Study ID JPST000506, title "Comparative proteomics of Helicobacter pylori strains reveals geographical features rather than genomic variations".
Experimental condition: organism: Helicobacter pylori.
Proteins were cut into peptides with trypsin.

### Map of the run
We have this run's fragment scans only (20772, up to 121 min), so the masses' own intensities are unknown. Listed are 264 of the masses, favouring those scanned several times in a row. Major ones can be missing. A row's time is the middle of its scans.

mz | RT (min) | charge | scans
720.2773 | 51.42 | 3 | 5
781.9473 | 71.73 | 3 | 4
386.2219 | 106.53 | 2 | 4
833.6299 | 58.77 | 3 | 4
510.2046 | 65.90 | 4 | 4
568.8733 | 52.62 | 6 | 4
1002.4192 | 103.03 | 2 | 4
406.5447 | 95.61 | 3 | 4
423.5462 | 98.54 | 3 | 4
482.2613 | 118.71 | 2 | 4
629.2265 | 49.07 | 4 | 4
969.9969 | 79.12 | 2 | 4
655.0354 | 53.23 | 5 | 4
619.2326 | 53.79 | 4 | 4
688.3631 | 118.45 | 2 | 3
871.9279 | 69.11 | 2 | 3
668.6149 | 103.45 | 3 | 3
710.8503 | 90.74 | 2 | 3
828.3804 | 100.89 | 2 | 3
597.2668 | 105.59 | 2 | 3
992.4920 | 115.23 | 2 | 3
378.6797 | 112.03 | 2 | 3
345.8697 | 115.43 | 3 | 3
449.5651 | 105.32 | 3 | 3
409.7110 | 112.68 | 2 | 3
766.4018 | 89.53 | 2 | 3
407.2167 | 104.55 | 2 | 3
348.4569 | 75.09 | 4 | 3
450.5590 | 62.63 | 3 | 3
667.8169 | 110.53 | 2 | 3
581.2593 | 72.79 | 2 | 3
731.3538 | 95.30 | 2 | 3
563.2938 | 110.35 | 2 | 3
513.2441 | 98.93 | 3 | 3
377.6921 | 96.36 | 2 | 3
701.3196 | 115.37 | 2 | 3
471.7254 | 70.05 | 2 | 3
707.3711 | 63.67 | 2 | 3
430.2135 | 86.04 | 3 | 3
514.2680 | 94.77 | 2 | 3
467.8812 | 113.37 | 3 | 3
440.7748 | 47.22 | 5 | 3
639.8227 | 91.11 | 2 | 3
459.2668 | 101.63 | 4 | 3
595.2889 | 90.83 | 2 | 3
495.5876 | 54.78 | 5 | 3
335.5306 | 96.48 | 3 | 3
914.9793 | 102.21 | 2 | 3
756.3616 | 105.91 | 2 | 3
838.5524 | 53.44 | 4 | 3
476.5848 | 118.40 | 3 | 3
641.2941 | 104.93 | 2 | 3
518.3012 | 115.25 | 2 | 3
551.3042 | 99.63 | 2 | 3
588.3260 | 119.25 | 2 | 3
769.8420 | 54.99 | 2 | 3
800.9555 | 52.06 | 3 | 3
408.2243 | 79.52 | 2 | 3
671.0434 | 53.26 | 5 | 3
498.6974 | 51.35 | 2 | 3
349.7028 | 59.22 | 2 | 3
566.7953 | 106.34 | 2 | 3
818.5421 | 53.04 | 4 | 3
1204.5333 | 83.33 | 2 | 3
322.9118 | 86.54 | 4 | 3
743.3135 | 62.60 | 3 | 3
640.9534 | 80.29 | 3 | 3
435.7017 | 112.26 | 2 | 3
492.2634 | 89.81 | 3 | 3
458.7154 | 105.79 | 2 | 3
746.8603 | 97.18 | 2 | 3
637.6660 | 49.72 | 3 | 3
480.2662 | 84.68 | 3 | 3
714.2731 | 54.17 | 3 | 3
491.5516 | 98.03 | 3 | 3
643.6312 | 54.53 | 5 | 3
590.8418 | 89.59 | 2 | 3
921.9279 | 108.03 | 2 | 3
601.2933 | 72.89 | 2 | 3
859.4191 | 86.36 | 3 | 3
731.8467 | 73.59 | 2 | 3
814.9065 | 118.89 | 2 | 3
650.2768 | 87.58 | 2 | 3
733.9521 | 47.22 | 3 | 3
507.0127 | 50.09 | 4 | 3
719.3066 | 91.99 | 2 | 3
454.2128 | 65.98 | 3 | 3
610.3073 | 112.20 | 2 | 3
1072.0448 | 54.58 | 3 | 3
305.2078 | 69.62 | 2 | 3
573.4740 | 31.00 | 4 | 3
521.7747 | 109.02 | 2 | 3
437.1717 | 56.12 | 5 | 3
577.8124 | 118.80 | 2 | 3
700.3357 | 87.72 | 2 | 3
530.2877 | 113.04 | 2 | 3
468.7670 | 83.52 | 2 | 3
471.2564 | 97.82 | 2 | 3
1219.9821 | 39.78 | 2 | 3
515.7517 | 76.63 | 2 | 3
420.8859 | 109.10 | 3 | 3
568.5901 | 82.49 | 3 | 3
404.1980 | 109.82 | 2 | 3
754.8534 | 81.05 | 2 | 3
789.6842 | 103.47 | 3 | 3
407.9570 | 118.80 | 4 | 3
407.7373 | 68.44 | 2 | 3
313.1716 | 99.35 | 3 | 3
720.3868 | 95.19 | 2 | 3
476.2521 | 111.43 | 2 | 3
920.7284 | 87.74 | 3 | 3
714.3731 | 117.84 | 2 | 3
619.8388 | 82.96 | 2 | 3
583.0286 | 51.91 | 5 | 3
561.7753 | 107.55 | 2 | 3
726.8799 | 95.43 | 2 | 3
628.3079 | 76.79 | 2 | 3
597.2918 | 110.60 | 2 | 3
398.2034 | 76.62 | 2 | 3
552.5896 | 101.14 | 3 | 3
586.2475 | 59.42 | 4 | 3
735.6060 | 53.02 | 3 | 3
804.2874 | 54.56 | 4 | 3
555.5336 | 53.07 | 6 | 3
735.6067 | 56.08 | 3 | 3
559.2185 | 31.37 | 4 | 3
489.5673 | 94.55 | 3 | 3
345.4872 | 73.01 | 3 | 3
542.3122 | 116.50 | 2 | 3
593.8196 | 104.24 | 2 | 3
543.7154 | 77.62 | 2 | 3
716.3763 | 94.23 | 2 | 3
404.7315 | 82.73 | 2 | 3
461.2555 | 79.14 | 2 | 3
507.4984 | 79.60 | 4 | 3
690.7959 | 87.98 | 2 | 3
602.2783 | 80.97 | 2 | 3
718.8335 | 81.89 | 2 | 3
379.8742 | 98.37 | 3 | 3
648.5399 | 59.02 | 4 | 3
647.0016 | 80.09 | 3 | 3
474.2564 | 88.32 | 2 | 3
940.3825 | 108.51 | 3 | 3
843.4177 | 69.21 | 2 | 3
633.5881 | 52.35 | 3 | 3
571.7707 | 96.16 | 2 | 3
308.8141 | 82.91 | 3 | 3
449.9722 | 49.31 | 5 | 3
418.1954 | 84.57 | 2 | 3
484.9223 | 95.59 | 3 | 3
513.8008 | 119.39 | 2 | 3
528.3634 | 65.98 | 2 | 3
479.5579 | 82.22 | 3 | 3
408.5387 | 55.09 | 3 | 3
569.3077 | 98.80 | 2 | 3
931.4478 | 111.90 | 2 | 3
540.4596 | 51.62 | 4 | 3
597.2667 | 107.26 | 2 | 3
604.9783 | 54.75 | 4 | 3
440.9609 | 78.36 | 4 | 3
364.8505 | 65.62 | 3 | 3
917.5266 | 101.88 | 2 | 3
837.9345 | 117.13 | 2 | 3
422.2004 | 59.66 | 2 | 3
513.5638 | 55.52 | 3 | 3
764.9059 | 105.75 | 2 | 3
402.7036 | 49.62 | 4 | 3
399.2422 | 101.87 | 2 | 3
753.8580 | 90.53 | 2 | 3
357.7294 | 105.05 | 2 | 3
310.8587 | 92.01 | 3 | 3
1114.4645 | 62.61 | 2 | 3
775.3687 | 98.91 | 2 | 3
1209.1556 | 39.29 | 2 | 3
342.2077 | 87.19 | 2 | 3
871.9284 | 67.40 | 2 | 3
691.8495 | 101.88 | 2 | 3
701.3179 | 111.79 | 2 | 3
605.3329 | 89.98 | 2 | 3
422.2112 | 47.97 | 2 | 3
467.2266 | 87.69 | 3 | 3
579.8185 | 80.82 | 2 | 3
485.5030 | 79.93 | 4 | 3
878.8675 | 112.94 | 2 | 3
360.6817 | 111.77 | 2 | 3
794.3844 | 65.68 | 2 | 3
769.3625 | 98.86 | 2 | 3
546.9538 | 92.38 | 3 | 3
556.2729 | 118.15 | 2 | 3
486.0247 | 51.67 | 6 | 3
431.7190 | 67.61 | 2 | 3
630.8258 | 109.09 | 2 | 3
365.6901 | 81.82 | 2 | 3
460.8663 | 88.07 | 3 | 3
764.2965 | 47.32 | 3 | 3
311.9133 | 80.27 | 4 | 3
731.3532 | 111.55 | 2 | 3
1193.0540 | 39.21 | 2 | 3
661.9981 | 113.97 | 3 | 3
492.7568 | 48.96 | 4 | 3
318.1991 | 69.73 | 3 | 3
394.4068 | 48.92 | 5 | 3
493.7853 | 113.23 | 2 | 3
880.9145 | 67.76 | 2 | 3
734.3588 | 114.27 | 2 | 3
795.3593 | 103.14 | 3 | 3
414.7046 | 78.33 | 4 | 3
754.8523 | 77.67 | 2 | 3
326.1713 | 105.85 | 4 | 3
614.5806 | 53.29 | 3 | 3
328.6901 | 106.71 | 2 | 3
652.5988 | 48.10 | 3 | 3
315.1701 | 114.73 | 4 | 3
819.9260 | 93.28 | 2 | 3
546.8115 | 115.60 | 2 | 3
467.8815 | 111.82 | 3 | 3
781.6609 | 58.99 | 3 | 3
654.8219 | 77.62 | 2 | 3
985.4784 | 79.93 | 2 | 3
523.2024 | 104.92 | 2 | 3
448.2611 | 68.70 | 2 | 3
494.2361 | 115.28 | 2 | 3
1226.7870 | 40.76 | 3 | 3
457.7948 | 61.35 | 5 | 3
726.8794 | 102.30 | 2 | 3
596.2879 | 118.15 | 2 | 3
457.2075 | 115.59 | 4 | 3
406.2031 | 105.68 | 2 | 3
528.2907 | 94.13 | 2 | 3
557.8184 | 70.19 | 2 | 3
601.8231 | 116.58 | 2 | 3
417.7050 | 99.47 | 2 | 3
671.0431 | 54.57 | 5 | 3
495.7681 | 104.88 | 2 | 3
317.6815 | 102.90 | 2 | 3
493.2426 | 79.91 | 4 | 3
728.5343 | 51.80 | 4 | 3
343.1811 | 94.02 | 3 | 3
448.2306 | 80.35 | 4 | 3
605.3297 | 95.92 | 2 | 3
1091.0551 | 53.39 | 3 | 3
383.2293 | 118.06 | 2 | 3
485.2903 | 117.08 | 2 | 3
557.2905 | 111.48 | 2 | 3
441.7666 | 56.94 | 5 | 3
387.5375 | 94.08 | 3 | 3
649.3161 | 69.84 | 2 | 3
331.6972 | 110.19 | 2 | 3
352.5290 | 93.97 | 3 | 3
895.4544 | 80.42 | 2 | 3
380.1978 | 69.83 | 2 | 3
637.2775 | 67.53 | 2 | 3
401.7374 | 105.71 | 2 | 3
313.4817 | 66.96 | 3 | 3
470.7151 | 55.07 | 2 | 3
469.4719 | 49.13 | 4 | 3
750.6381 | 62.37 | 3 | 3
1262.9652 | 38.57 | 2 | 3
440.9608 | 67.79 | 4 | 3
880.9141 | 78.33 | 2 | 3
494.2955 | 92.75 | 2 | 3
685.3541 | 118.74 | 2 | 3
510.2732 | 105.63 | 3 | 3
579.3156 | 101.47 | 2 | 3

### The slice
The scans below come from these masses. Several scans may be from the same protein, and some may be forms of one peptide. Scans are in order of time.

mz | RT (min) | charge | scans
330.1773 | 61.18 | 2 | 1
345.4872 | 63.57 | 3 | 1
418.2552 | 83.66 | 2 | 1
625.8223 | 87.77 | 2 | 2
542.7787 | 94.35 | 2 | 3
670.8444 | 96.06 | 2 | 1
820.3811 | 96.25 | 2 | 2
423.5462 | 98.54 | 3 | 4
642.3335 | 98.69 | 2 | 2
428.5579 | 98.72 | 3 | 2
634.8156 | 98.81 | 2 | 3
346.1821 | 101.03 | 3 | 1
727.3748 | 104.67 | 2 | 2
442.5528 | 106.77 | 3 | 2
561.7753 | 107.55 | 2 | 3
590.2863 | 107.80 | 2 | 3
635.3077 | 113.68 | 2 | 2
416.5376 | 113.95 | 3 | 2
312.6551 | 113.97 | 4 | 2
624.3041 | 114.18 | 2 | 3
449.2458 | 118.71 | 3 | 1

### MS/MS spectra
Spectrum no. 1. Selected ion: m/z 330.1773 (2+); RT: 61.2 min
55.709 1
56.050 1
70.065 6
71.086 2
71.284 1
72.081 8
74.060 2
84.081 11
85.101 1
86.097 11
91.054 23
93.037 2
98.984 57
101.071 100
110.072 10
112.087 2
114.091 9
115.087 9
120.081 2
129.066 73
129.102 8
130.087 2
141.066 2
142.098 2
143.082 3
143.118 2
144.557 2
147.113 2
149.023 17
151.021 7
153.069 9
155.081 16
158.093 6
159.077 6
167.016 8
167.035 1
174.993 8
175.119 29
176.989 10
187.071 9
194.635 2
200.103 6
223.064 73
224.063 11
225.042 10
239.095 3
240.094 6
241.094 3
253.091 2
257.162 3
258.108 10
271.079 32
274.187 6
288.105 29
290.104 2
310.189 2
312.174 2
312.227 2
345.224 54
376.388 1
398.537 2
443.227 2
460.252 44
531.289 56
Ions assigned:
175.119 → y1+ +R
274.187 → y2+ +V
345.224 → y3+ +A
460.252 → y4+ +D
531.289 → y5+ +A
129.066 → b2+ +GA
200.103 → b3+ +A
158.093 → y1-NH3+
257.162 → y2-NH3+
443.227 → y4-NH3+
101.071 → a2+
115.087 → int. AA-CO
143.082 → int. AA
159.077 → int. AD-CO
187.071 → int. AD
258.108 → int. AAD
72.081 → imm. V
112.087 → imm. R-NH3
Possible sequences:
1) GAADAVR (0.95)

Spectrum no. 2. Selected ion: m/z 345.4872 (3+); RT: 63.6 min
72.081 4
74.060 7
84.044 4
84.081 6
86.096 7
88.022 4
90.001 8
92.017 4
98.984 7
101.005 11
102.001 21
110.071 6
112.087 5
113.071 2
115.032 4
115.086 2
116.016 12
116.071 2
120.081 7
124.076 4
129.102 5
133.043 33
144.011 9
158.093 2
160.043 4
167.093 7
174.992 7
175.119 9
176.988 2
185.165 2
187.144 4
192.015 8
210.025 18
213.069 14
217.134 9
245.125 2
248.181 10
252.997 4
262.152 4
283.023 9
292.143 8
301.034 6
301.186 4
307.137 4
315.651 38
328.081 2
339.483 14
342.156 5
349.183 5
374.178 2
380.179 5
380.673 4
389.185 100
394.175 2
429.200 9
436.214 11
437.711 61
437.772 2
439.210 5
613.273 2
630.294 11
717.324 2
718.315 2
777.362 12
Ions assigned:
175.119 → y1+ +R
262.152 → y2+ +S
349.183 → y3+ +S
436.214 → y4+ +S
630.294 → y5+ +H(+57.02)
315.651 → y5++
777.362 → y6+ +F
389.185 → y6++
437.711 → y7++ +P
292.143 → y7+++
158.093 → y1-NH3+
245.125 → y2-NH3+
613.273 → y5-NH3+
307.137 → y5-NH3++
380.179 → y6-H2O++
380.673 → y6-NH3++
429.200 → y7-NH3++
133.043 → a1+
339.483 → precursor-H2O+++
342.156 → int. FH(+57.02)
439.210 → int. PFH(+57.02)
110.071 → imm. H
112.087 → imm. R-NH3
120.081 → imm. F
Possible sequences:
1) C(+57.02)PFH(+57.02)SSSR (0.90)

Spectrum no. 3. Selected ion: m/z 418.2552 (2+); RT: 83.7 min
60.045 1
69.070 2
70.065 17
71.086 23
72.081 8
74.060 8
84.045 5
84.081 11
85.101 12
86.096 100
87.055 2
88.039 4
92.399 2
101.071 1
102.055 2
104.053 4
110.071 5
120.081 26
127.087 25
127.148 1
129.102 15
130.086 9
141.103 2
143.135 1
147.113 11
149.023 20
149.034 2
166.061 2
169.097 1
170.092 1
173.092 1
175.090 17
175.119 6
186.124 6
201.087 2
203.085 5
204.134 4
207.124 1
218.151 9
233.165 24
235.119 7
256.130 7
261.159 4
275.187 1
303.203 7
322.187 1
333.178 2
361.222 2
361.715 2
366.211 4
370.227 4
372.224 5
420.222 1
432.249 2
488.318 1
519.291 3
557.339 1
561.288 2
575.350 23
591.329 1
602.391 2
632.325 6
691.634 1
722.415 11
Ions assigned:
147.113 → y1+ +K
204.134 → y2+ +G
303.203 → y3+ +V
488.318 → y4+ +K(+57.02)
575.350 → y5+ +S
722.415 → y6+ +F
361.715 → y6++
261.159 → b2+ +IF
129.102 → y1-H2O+
130.086 → y1-NH3+
186.124 → y2-H2O+
557.339 → y5-H2O+
233.165 → a2+
372.224 → int. SK(+57.02)V
420.222 → int. FSK(+57.02)
519.291 → int. FSK(+57.02)V
60.045 → imm. S
72.081 → imm. V
84.081 → imm. K-NH3
86.096 → imm. L/I
120.081 → imm. F
Possible sequences:
1) IFSK(+57.02)VGK (0.90)

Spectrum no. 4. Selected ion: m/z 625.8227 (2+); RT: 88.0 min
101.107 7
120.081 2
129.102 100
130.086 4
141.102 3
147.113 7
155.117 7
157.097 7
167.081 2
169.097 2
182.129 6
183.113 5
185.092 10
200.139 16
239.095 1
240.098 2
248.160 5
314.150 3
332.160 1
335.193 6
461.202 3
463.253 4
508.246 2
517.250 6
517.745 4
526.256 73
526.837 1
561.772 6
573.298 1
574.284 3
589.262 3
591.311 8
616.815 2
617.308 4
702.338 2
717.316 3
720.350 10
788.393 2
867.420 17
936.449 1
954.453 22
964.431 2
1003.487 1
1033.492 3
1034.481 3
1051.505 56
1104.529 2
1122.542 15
Ions assigned:
147.113 → y1+ +K
248.160 → y2+ +T
335.193 → y3+ +S
463.253 → y4+ +Q
591.311 → y5+ +Q
720.350 → y6+ +E
867.420 → y7+ +F
954.453 → y8+ +S
1051.505 → y9+ +P
526.256 → y9++
1122.542 → y10+ +A
561.772 → y10++
200.139 → b2+ +KA
788.393 → b7+
1003.487 → b9+ +QS
1104.529 → b10+ +T
129.102 → y1-H2O+
130.086 → y1-NH3+
573.298 → y5-H2O+
574.284 → y5-NH3+
702.338 → y6-H2O+
936.449 → y8-H2O+
1033.492 → y9-H2O+
1034.481 → y9-NH3+
517.250 → y9-H2O++
517.745 → y9-NH3++
182.129 → b2-H2O+
183.113 → b2-NH3+
101.107 → a1+
616.815 → precursor-H2O++
617.308 → precursor-NH3++
141.102 → int. AP-CO
157.097 → int. PS-CO
167.081 → int. PS-H2O
169.097 → int. AP
185.092 → int. PS
314.150 → int. PSF-H2O
332.160 → int. PSF
461.202 → int. PSFE
589.262 → int. PSFEQ
717.316 → int. PSFEQQ
120.081 → imm. F
Possible sequences:
1) KAPSFEQQSTK (0.99)

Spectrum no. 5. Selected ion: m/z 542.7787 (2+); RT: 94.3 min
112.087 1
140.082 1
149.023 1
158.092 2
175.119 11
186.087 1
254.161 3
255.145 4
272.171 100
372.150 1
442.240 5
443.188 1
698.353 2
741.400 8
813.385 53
Ions assigned:
175.119 → y1+ +R
272.171 → y2+ +P
186.087 → b2+ +(+57.02)-GA
372.150 → b4+ +AD
443.188 → b5+ +A
698.353 → b7+ +VR
813.385 → b8+ +D
254.161 → y2-H2O+
255.145 → y2-NH3+
158.092 → a2+
442.240 → int. DAVR
112.087 → imm. R-NH3
Possible sequences:
1) (+57.02)-GAADAVRDPR (0.70)
2) something else (0.30)

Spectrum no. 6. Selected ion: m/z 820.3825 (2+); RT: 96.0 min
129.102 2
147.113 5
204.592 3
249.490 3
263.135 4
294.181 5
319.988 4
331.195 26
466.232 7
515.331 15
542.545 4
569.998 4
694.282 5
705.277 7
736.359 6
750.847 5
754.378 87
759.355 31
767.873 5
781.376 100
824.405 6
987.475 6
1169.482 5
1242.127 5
Ions assigned: nothing assigned
Possible sequences: no reliable match

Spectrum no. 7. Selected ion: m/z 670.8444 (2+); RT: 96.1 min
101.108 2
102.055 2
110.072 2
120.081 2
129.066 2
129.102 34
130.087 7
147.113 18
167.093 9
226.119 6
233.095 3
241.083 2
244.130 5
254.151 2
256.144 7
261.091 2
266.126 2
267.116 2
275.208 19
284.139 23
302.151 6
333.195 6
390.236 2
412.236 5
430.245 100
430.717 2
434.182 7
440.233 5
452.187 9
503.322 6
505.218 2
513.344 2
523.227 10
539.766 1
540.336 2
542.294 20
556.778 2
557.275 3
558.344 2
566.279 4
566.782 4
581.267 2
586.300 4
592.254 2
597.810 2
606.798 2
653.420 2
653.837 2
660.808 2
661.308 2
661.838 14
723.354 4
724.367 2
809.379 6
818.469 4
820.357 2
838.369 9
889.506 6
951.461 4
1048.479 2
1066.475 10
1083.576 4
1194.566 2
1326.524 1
Ions assigned:
147.113 → y1+ +K
275.208 → y2+ +K
390.236 → y3+ +D
503.322 → y4+ +L
1083.576 → y9+
542.294 → y9++
838.369 → b7+
951.461 → b8+ +L
1066.475 → b9+ +D
1194.566 → b10+ +K
129.102 → y1-H2O+
130.087 → y1-NH3+
597.810 → y10-NH3++
241.083 → b2-NH3+
820.357 → b7-H2O+
1048.479 → b9-H2O+
102.055 → a1+
661.838 → precursor-H2O++
101.108 → imm. K
110.072 → imm. H
Possible sequences:
1) EQHESLNLDKK (0.99)

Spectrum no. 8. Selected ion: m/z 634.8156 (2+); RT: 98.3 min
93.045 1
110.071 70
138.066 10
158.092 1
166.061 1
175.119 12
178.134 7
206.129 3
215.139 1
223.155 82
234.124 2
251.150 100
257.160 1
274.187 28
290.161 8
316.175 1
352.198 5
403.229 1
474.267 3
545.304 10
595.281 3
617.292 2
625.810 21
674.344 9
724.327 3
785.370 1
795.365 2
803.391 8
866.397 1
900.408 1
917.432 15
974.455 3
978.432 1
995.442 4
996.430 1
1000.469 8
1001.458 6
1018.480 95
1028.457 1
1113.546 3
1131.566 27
Ions assigned:
175.119 → y1+ +R
274.187 → y2+ +V
403.229 → y3+ +E
474.267 → y4+ +A
545.304 → y5+ +A
674.344 → y6+ +E
803.391 → y7+ +E
917.432 → y8+ +N
1018.480 → y9+ +T
1131.566 → y10+ +L
251.150 → b2+ +HL
352.198 → b3+ +T
595.281 → b5+ +NE
724.327 → b6+ +E
795.365 → b7+ +A
866.397 → b8+ +A
995.442 → b9+ +E
158.092 → y1-NH3+
257.160 → y2-NH3+
900.408 → y8-NH3+
1000.469 → y9-H2O+
1001.458 → y9-NH3+
1113.546 → y10-H2O+
223.155 → a2+
625.810 → precursor-H2O++
215.139 → int. LT
110.071 → imm. H
Possible sequences:
1) HLTNEEAAEVR (0.99)

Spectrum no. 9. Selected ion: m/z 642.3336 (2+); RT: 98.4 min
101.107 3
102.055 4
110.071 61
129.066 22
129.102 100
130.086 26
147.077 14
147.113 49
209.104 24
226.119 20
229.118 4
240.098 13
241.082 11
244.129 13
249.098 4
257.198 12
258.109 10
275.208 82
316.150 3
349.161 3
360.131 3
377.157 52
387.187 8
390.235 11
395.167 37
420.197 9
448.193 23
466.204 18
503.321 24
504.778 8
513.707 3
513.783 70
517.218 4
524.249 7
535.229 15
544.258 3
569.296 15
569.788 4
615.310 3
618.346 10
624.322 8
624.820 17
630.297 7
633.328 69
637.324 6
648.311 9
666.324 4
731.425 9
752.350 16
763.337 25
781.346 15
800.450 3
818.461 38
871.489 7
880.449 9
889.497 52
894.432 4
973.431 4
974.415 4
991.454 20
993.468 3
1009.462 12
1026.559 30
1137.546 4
Ions assigned:
147.113 → y1+ +K
275.208 → y2+ +K
390.235 → y3+ +D
503.321 → y4+ +L
618.346 → y5+ +D
731.425 → y6+ +L
818.461 → y7+ +S
889.497 → y8+ +A
1026.559 → y9+ +H
513.783 → y9++
258.109 → b2+ +EQ
395.167 → b3+ +H
466.204 → b4+ +A
666.324 → b6+ +SL
781.346 → b7+ +D
894.432 → b8+ +L
1009.462 → b9+ +D
1137.546 → b10+ +K
129.102 → y1-H2O+
130.086 → y1-NH3+
257.198 → y2-H2O+
800.450 → y7-H2O+
871.489 → y8-H2O+
504.778 → y9-H2O++
569.296 → y10-NH3++
240.098 → b2-H2O+
241.082 → b2-NH3+
377.157 → b3-H2O+
448.193 → b4-H2O+
535.229 → b5-H2O+
648.311 → b6-H2O+
763.337 → b7-H2O+
991.454 → b9-H2O+
102.055 → a1+
633.328 → precursor-H2O++
209.104 → int. HA
229.118 → int. LD
244.129 → int. DK
316.150 → int. SLD
387.187 → int. ASLD
101.107 → imm. K
110.071 → imm. H
Possible sequences:
1) EQHASLDLDKK (0.99)

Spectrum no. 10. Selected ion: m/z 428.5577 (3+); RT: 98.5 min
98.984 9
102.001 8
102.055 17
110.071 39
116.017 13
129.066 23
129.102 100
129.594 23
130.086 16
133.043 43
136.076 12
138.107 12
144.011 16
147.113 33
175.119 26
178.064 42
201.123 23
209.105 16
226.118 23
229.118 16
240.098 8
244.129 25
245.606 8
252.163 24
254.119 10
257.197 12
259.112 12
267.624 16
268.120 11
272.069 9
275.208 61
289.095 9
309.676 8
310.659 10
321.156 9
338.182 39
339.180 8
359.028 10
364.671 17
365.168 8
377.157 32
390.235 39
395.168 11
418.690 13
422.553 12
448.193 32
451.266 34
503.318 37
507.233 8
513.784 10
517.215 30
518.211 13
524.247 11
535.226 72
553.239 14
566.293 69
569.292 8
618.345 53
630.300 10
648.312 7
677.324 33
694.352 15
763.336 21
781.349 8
The same neutral mass as scan 9, at another charge and at about the same time. Shared peaks include scan 9's b3+, b7+, y1+, y2+, y3+, y4+, y5+ and y9++.
Ions assigned:
147.113 → y1+ +K
275.208 → y2+ +K
138.107 → y2++
390.235 → y3+ +D
503.318 → y4+ +L
252.163 → y4++
618.345 → y5+ +D
309.676 → y5++
513.784 → y9++
395.168 → b3+ +EQH
553.239 → b5+ +AS
781.349 → b7+ +LD
129.102 → y1-H2O+
130.086 → y1-NH3+
257.197 → y2-H2O+
129.594 → y2-NH3++
240.098 → b2-H2O+
377.157 → b3-H2O+
448.193 → b4-H2O+
535.226 → b5-H2O+
268.120 → b5-H2O++
648.312 → b6-H2O+
763.336 → b7-H2O+
102.055 → a1+
422.553 → precursor-H2O+++
201.123 → int. SL
209.105 → int. HA
229.118 → int. LD
244.129 → int. DK
110.071 → imm. H
Possible sequences:
1) EQHASLDLDKK (0.99)

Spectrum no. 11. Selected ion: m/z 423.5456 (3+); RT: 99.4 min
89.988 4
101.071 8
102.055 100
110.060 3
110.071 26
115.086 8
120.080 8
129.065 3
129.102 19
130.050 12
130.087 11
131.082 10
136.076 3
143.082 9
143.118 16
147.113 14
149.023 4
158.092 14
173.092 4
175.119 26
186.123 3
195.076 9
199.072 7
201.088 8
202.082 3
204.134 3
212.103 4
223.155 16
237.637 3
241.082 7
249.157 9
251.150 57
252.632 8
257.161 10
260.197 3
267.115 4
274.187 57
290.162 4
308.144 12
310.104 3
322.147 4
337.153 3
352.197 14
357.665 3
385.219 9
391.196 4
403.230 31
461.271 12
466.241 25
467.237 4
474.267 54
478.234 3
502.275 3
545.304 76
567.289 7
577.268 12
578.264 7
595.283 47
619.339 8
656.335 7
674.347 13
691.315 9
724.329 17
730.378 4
The same neutral mass as scan 8, at another charge. The peaks in common include scan 8's b5+, b6+, y1+, y2+, y3+, y4+, y5+ and y6+.
Ions assigned:
175.119 → y1+ +R
274.187 → y2+ +V
403.230 → y3+ +E
474.267 → y4+ +A
237.637 → y4++
545.304 → y5+ +A
674.347 → y6+ +E
251.150 → b2+ +HL
352.197 → b3+ +T
466.241 → b4+ +N
595.283 → b5+ +E
724.329 → b6+ +E
158.092 → y1-NH3+
257.161 → y2-NH3+
385.219 → y3-H2O+
656.335 → y6-H2O+
577.268 → b5-H2O+
223.155 → a2+
567.289 → a5+
115.086 → int. AA-CO
143.082 → int. AA
173.092 → int. EA-CO
201.088 → int. EA
102.055 → imm. E
110.071 → imm. H
Possible sequences:
1) HLTNEEAAEVR (0.99)

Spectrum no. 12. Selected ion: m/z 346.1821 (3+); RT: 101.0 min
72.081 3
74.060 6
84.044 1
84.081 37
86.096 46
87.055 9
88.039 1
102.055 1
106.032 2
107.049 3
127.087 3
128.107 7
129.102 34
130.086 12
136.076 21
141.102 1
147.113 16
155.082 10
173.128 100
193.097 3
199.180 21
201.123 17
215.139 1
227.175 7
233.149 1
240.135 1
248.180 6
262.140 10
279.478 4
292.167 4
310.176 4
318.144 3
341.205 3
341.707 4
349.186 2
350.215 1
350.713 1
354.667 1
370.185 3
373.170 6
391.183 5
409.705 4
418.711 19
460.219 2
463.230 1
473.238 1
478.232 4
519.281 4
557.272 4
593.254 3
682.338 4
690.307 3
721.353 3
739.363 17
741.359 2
Ions assigned:
147.113 → y1+ +K
74.060 → y1++
262.140 → y2+ +D
391.183 → y3+ +E
519.281 → y4+ +K
682.338 → y5+ +Y
739.363 → y6+ +G
370.185 → y6++
418.711 → y7++ +P
279.478 → y7+++
201.123 → b2+ +SL
129.102 → y1-H2O+
130.086 → y1-NH3+
373.170 → y3-H2O+
721.353 → y6-H2O+
409.705 → y7-H2O++
173.128 → a2+
127.087 → int. PG-CO
155.082 → int. PG
292.167 → int. YK
318.144 → int. PGY
349.186 → int. GYK
478.232 → int. GYKE
690.307 → int. PGYKED
84.044 → imm. E-H2O
84.081 → imm. K-NH3
86.096 → imm. L/I
88.039 → imm. D
102.055 → imm. E
136.076 → imm. Y
Possible sequences:
1) SLPGYKEDK (0.99)

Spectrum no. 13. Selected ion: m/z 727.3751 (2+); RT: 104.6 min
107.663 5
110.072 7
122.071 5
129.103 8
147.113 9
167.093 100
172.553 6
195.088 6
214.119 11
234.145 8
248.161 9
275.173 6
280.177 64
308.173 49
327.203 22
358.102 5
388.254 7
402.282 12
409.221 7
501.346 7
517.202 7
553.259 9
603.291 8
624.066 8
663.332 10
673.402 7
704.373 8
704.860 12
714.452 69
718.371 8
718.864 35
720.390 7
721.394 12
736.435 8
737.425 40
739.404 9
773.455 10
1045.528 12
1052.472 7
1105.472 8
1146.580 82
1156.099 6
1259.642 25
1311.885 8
Ions assigned:
147.113 → y1+ +K
402.282 → y3+ +VR
673.402 → y6+ +AAE
1045.528 → y9+ +NEE
1146.580 → y10+ +T
308.173 → b2+ +H(+57.02)L
409.221 → b3+ +T
1052.472 → b9+
129.103 → y1-H2O+
167.093 → a1+
280.177 → a2+
718.371 → precursor-H2O++
718.864 → precursor-NH3++
110.072 → imm. H
Possible sequences:
1) H(+57.02)LTNEEAAEVRK (0.80)
2) (+57.02)-HLTNEEAAEVRK (0.10)
Same sequence; the site is what is uncertain.

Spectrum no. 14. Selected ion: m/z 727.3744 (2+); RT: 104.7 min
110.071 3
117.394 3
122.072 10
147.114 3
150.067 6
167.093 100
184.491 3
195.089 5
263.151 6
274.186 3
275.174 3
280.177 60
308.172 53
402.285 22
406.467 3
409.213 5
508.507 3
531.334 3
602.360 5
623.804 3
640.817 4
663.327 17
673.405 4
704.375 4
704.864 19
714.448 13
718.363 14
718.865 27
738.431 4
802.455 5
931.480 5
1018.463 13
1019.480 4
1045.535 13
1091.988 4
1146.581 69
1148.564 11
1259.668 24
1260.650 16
Ions assigned:
147.114 → y1+ +K
402.285 → y3+ +VR
531.334 → y4+ +E
602.360 → y5+ +A
673.405 → y6+ +A
802.455 → y7+ +E
931.480 → y8+ +E
1045.535 → y9+ +N
1146.581 → y10+ +T
1259.668 → y11+ +L
308.172 → b2+ +H(+57.02)L
409.213 → b3+ +T
167.093 → a1+
280.177 → a2+
718.363 → precursor-H2O++
718.865 → precursor-NH3++
110.071 → imm. H
Possible sequences:
1) H(+57.02)LTNEEAAEVRK (0.55)
2) (+57.02)-HLTNEEAAEVRK (0.35)
Same sequence; the site is what is uncertain.

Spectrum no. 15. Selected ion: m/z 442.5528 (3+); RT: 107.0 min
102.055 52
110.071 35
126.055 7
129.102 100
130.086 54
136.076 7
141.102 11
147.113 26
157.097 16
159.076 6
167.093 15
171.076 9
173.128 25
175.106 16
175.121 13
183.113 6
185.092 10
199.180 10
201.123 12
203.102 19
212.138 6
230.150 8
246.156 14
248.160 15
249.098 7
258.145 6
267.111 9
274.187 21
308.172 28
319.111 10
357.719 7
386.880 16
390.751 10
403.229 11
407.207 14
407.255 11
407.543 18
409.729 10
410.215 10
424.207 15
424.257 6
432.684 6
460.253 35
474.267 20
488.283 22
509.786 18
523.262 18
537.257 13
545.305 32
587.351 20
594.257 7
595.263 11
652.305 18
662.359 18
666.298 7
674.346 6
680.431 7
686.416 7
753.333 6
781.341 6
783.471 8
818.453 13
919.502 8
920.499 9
Relative to scan 8, the neutral mass is about 57.02 Da heavier. Recurring here: that scan's y1+, y2+, y3+, y4+, y5+ and y6+. Moved by the same mass: that scan's b2+ to 308.172, b5+ to 652.305, b6+ to 781.341.
Ions assigned:
175.121 → y1+ +R
274.187 → y2+ +V
403.229 → y3+ +E
474.267 → y4+ +A
545.305 → y5+ +A
674.346 → y6+ +E
308.172 → b2+ +H(+57.02)L
523.262 → b4+ +TN
652.305 → b5+ +E
781.341 → b6+ +E
167.093 → a1+
102.055 → imm. E
110.071 → imm. H
Possible sequences:
1) H(+57.02)LTNEEAAEVR (0.50)
2) (+57.02)-HLTNEEAAEVR (0.20)
3) something else (0.30)
Same sequence; the site is what is uncertain.

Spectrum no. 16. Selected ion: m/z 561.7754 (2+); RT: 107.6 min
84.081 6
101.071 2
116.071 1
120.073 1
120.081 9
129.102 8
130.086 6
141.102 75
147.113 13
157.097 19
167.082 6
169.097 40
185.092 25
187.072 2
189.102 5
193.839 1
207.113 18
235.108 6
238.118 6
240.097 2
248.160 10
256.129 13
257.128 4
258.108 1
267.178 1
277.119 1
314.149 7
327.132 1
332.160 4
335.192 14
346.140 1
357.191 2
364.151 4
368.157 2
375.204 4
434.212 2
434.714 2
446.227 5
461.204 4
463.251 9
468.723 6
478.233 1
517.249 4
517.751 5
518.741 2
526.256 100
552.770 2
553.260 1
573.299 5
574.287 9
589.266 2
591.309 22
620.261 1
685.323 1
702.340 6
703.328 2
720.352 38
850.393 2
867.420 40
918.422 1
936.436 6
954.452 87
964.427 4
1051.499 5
Compared with scan 4, this peptide measures about 128.09 Da lighter. Shared peaks include scan 4's y3+, y4+, y5+, y6+, y7+, y8+, y9+ and y9++.
Ions assigned:
147.113 → y1+ +K
248.160 → y2+ +T
335.192 → y3+ +S
463.251 → y4+ +Q
591.309 → y5+ +Q
720.352 → y6+ +E
867.420 → y7+ +F
434.212 → y7++
954.452 → y8+ +S
1051.499 → y9+ +P
526.256 → y9++
169.097 → b2+ +AP
256.129 → b3+ +S
129.102 → y1-H2O+
130.086 → y1-NH3+
446.227 → y4-NH3+
573.299 → y5-H2O+
574.287 → y5-NH3+
702.340 → y6-H2O+
703.328 → y6-NH3+
850.393 → y7-NH3+
936.436 → y8-H2O+
468.723 → y8-H2O++
517.249 → y9-H2O++
238.118 → b3-H2O+
141.102 → a2+
552.770 → precursor-H2O++
553.260 → precursor-NH3++
157.097 → int. PS-CO
167.082 → int. PS-H2O
185.092 → int. PS
207.113 → int. SF-CO
235.108 → int. SF
240.097 → int. EQ-H2O
258.108 → int. EQ
277.119 → int. FE
314.149 → int. PSF-H2O
332.160 → int. PSF
346.140 → int. SFE-H2O
364.151 → int. SFE
461.204 → int. PSFE
589.266 → int. PSFEQ
84.081 → imm. K-NH3
101.071 → imm. Q
120.081 → imm. F
517.751 → y9-H2O++ 13C
Possible sequences:
1) APSFEQQSTK (0.99)

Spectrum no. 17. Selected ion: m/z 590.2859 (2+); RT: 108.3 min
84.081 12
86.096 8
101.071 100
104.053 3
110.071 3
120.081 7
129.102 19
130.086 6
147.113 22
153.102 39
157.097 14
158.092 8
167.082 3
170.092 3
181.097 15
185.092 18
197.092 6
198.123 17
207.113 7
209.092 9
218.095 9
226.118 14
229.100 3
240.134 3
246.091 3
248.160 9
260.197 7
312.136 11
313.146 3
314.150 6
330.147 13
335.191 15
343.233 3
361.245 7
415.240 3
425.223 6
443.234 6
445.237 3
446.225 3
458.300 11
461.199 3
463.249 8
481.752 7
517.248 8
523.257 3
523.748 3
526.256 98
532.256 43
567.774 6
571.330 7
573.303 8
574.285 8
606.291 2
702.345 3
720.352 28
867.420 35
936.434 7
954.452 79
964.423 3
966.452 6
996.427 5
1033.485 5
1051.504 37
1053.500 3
Against scan 16, this peptide measures about 57.02 Da heavier. The peaks in common include that scan's y2+, y3+, y4+, y6+, y7+, y8+, y9+ and y9++. Shifted by that mass: scan 16's b2+ to 226.118.
Ions assigned:
147.113 → y1+ +K
248.160 → y2+ +T
335.191 → y3+ +S
463.249 → y4+ +Q
720.352 → y6+ +EQ
867.420 → y7+ +F
954.452 → y8+ +S
1051.504 → y9+ +P
526.256 → y9++
226.118 → b2+ +(+57.02)-AP
129.102 → y1-H2O+
130.086 → y1-NH3+
445.237 → y4-H2O+
446.225 → y4-NH3+
573.303 → y5-H2O+
574.285 → y5-NH3+
702.345 → y6-H2O+
936.434 → y8-H2O+
1033.485 → y9-H2O+
517.248 → y9-H2O++
101.071 → a1+
198.123 → a2+
157.097 → int. PS-CO
167.082 → int. PS-H2O
185.092 → int. PS
84.081 → imm. K-NH3
120.081 → imm. F
Possible sequences:
1) (+57.02)-APSFEQQSTK (0.85)
2) something else (0.15)

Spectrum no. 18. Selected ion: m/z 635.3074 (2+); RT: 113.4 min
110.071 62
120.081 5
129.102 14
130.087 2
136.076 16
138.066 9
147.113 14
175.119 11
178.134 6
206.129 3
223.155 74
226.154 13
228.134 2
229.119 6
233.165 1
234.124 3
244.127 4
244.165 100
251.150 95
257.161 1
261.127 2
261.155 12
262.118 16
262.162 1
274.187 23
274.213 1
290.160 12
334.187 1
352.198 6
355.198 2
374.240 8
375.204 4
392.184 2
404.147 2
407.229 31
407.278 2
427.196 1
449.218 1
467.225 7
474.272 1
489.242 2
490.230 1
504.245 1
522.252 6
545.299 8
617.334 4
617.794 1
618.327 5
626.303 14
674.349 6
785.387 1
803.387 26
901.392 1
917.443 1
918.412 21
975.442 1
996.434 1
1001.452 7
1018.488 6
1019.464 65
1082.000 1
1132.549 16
Compared with scan 8, the neutral mass is about 0.98 Da heavier. Recurring here: scan 8's b2+, b3+, y1+, y2+, y4+, y5+, y6+ and y7+. Shifted by that mass: that scan's b9+ to 996.434, y8+ to 918.412, y9+ to 1019.464, y10+ to 1132.549.
Ions assigned:
175.119 → y1+ +R
274.187 → y2+ +V
474.272 → y4+ +AE
545.299 → y5+ +A
674.349 → y6+ +E
803.387 → y7+ +E
918.412 → y8+ +N(+0.98)
1019.464 → y9+ +T
1132.549 → y10+ +L
251.150 → b2+ +HL
352.198 → b3+ +T
467.225 → b4+ +N(+0.98)
996.434 → b9+
257.161 → y2-NH3+
785.387 → y7-H2O+
901.392 → y8-NH3+
1001.452 → y9-H2O+
334.187 → b3-H2O+
449.218 → b4-H2O+
223.155 → a2+
626.303 → precursor-H2O++
229.119 → int. EV
110.071 → imm. H
Possible sequences:
1) HLTN(+0.98)EEAAEVR (0.99)

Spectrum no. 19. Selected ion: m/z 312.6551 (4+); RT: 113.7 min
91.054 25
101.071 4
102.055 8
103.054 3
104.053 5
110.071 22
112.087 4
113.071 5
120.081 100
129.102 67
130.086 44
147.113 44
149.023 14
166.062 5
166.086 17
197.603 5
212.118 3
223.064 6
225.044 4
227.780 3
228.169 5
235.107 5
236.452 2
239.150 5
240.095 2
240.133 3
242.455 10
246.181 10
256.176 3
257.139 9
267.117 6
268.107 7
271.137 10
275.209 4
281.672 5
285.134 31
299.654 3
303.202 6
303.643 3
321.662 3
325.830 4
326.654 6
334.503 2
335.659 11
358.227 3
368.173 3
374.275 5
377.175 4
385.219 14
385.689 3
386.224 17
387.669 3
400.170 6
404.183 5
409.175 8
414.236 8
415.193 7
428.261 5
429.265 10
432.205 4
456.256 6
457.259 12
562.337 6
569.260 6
Ions assigned:
147.113 → y1+ +K
246.181 → y2+ +V
303.202 → y3+ +G
285.134 → b2+ +FH
432.205 → b3+ +F
569.260 → b4+ +H
335.659 → b5++ +T
409.175 → b6++ +M(+15.99)
129.102 → y1-H2O+
130.086 → y1-NH3+
228.169 → y2-H2O+
414.236 → y4-NH3+
326.654 → b5-H2O++
400.170 → b6-H2O++
257.139 → a2+
101.071 → imm. Q
104.053 → imm. M
110.071 → imm. H
120.081 → imm. F
Possible sequences:
1) FHFHTM(+15.99)QGVK (0.99)

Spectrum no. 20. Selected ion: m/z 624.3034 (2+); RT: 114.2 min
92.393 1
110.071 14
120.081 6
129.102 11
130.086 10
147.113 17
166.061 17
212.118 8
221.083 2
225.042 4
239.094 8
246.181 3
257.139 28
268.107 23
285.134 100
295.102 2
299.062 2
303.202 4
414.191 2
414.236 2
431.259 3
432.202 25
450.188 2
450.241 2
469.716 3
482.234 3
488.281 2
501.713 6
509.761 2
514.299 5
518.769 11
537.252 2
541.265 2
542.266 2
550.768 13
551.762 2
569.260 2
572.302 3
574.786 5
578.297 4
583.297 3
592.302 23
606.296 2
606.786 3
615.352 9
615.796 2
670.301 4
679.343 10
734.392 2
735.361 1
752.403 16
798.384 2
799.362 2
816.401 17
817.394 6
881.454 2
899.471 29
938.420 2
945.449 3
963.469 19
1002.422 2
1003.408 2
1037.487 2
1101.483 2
Same neutral mass as scan 19, at another charge and at about the same time. Shared peaks include scan 19's b2+, b3+, b4+, y1+, y2+ and y3+.
Ions assigned:
147.113 → y1+ +K
246.181 → y2+ +V
303.202 → y3+ +G
431.259 → y4+ +Q
578.297 → y5+ +M(+15.99)
679.343 → y6+ +T
816.401 → y7+ +H
963.469 → y8+ +F
482.234 → y8++
550.768 → y9++ +H
285.134 → b2+ +FH
432.202 → b3+ +F
569.260 → b4+ +H
1002.422 → b8+
501.713 → b8++
1101.483 → b9+ +V
129.102 → y1-H2O+
130.086 → y1-NH3+
414.236 → y4-NH3+
514.299 → y5-CH4SO+
752.403 → y7-CH4SO+
798.384 → y7-H2O+
899.471 → y8-CH4SO+
450.241 → y8-CH4SO++
518.769 → y9-CH4SO++
414.191 → b3-H2O+
938.420 → b8-CH4SO+
1037.487 → b9-CH4SO+
257.139 → a2+
541.265 → a4+
592.302 → precursor-CH4SO++
110.071 → imm. H
120.081 → imm. F
Possible sequences:
1) FHFHTM(+15.99)QGVK (0.99)

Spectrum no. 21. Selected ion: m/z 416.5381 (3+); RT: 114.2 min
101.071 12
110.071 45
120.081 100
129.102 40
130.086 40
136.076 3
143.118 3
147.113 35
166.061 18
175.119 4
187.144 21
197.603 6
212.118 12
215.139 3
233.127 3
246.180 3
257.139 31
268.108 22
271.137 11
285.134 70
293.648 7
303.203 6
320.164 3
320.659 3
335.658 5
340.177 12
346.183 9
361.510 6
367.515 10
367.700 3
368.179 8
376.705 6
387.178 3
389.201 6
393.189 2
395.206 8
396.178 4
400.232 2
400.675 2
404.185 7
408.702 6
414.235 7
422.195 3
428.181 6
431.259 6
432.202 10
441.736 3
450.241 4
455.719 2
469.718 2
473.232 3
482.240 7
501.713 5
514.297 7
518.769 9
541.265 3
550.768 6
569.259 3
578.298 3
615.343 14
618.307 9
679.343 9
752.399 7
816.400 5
Same neutral mass as scan 20, at another charge and at about the same time. The peaks in common include that scan's y2+, y3+, y4+, y5+, y6+, y7+, y8++ and y9++.
Ions assigned:
147.113 → y1+ +K
246.180 → y2+ +V
303.203 → y3+ +G
431.259 → y4+ +Q
578.298 → y5+ +M(+15.99)
679.343 → y6+ +T
340.177 → y6++
816.400 → y7+ +H
408.702 → y7++
482.240 → y8++ +F
550.768 → y9++ +H
367.515 → y9+++
285.134 → b2+ +FH
432.202 → b3+ +F
569.259 → b4+ +H
335.658 → b5++ +T
501.713 → b8++ +M(+15.99)QG
129.102 → y1-H2O+
130.086 → y1-NH3+
414.235 → y4-NH3+
514.297 → y5-CH4SO+
615.343 → y6-CH4SO+
752.399 → y7-CH4SO+
376.705 → y7-CH4SO++
450.241 → y8-CH4SO++
473.232 → y8-H2O++
518.769 → y9-CH4SO++
257.139 → a2+
541.265 → a4+
395.206 → precursor-CH4SO+++
422.195 → int. HFH
101.071 → imm. Q
110.071 → imm. H
120.081 → imm. F
Possible sequences:
1) FHFHTM(+15.99)QGVK (0.99)

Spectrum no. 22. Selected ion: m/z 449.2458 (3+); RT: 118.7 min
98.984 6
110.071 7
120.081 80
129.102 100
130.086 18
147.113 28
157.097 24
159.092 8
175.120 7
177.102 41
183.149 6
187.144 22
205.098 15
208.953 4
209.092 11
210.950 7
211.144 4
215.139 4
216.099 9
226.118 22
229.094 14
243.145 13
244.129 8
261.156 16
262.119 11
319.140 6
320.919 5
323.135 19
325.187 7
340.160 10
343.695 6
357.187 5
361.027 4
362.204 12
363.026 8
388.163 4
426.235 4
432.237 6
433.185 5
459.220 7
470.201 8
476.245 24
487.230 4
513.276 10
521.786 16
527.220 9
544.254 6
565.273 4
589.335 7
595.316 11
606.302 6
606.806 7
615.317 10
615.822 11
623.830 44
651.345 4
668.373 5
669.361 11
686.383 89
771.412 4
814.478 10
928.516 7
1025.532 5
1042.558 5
Ions assigned:
147.113 → y1+ +K
261.156 → y2+ +N
362.204 → y3+ +T
476.245 → y4+ +N
589.335 → y5+ +I
686.383 → y6+ +P
343.695 → y6++
814.478 → y7+ +K
928.516 → y8+ +N
1042.558 → y9+ +N
521.786 → y9++
595.316 → y10++ +F
623.830 → y11++ +G
157.097 → b2+ +VG
130.086 → y1-NH3+
243.145 → y2-H2O+
244.129 → y2-NH3+
459.220 → y4-NH3+
668.373 → y6-H2O+
669.361 → y6-NH3+
1025.532 → y9-NH3+
513.276 → y9-NH3++
615.317 → y11-NH3++
129.102 → a2+
177.102 → int. GF-CO
183.149 → int. PI-CO
205.098 → int. GF
211.144 → int. PI
216.099 → int. NT
229.094 → int. NN
262.119 → int. FN
319.140 → int. GFN
325.187 → int. PIN
357.187 → int. NNK
426.235 → int. PINT
433.185 → int. GFNN
120.081 → imm. F
615.822 → y11-NH3++ 13C
Possible sequences:
1) VGFNNKPINTNK (0.99)

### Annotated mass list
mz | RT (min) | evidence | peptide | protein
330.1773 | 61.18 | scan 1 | GAADAVR | a variant or close relative of katA
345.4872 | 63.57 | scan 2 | C(+57.02)PFH(+57.02)SSSR | katA
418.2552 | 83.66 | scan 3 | IFSK(+57.02)VGK | katA
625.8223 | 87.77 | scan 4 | KAPSFEQQSTK | atpD
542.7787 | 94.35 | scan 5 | (+57.02)-GAADAVRDPR (uncertain) | a variant or close relative of katA, if the peptide is right
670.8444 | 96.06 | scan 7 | EQHESLNLDKK | a variant or close relative of rplI
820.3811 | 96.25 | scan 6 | no label | -
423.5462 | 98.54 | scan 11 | HLTNEEAAEVR | katA
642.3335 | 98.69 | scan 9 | EQHASLDLDKK | rplI
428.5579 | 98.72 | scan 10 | EQHASLDLDKK | rplI
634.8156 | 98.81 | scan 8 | HLTNEEAAEVR | katA
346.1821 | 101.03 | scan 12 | SLPGYKEDK | katA
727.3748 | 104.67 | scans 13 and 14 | H(+57.02)LTNEEAAEVRK (site uncertain) | katA
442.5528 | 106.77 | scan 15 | H(+57.02)LTNEEAAEVR (uncertain) | katA, if the peptide is right
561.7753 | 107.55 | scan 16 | APSFEQQSTK | atpD
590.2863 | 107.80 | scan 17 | (+57.02)-APSFEQQSTK | atpD
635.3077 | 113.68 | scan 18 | HLTN(+0.98)EEAAEVR | katA
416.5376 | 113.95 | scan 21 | FHFHTM(+15.99)QGVK | katA
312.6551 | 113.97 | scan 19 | FHFHTM(+15.99)QGVK | katA
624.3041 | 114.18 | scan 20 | FHFHTM(+15.99)QGVK | katA
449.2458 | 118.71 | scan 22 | VGFNNKPINTNK | Outer membrane beta-barrel protein HofF (A0AB36S448)

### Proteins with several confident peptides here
- Scans 1, 2, 3, 8, 11, 12, 13, 14, 18, 19, 20 and 21: 7 peptides of Catalase (katA, P77872) or of its close relatives. Scans 5 and 15 may belong here too.
- Scans 4, 16 and 17: 2 peptides of ATP synthase subunit beta (atpD, P55988). These scans cover residues 118-128 of its 469 residues.
- Scans 7, 9 and 10: 2 peptides of Large ribosomal subunit protein bL9 (rplI, A0ABD7CBI0) or of its close relatives.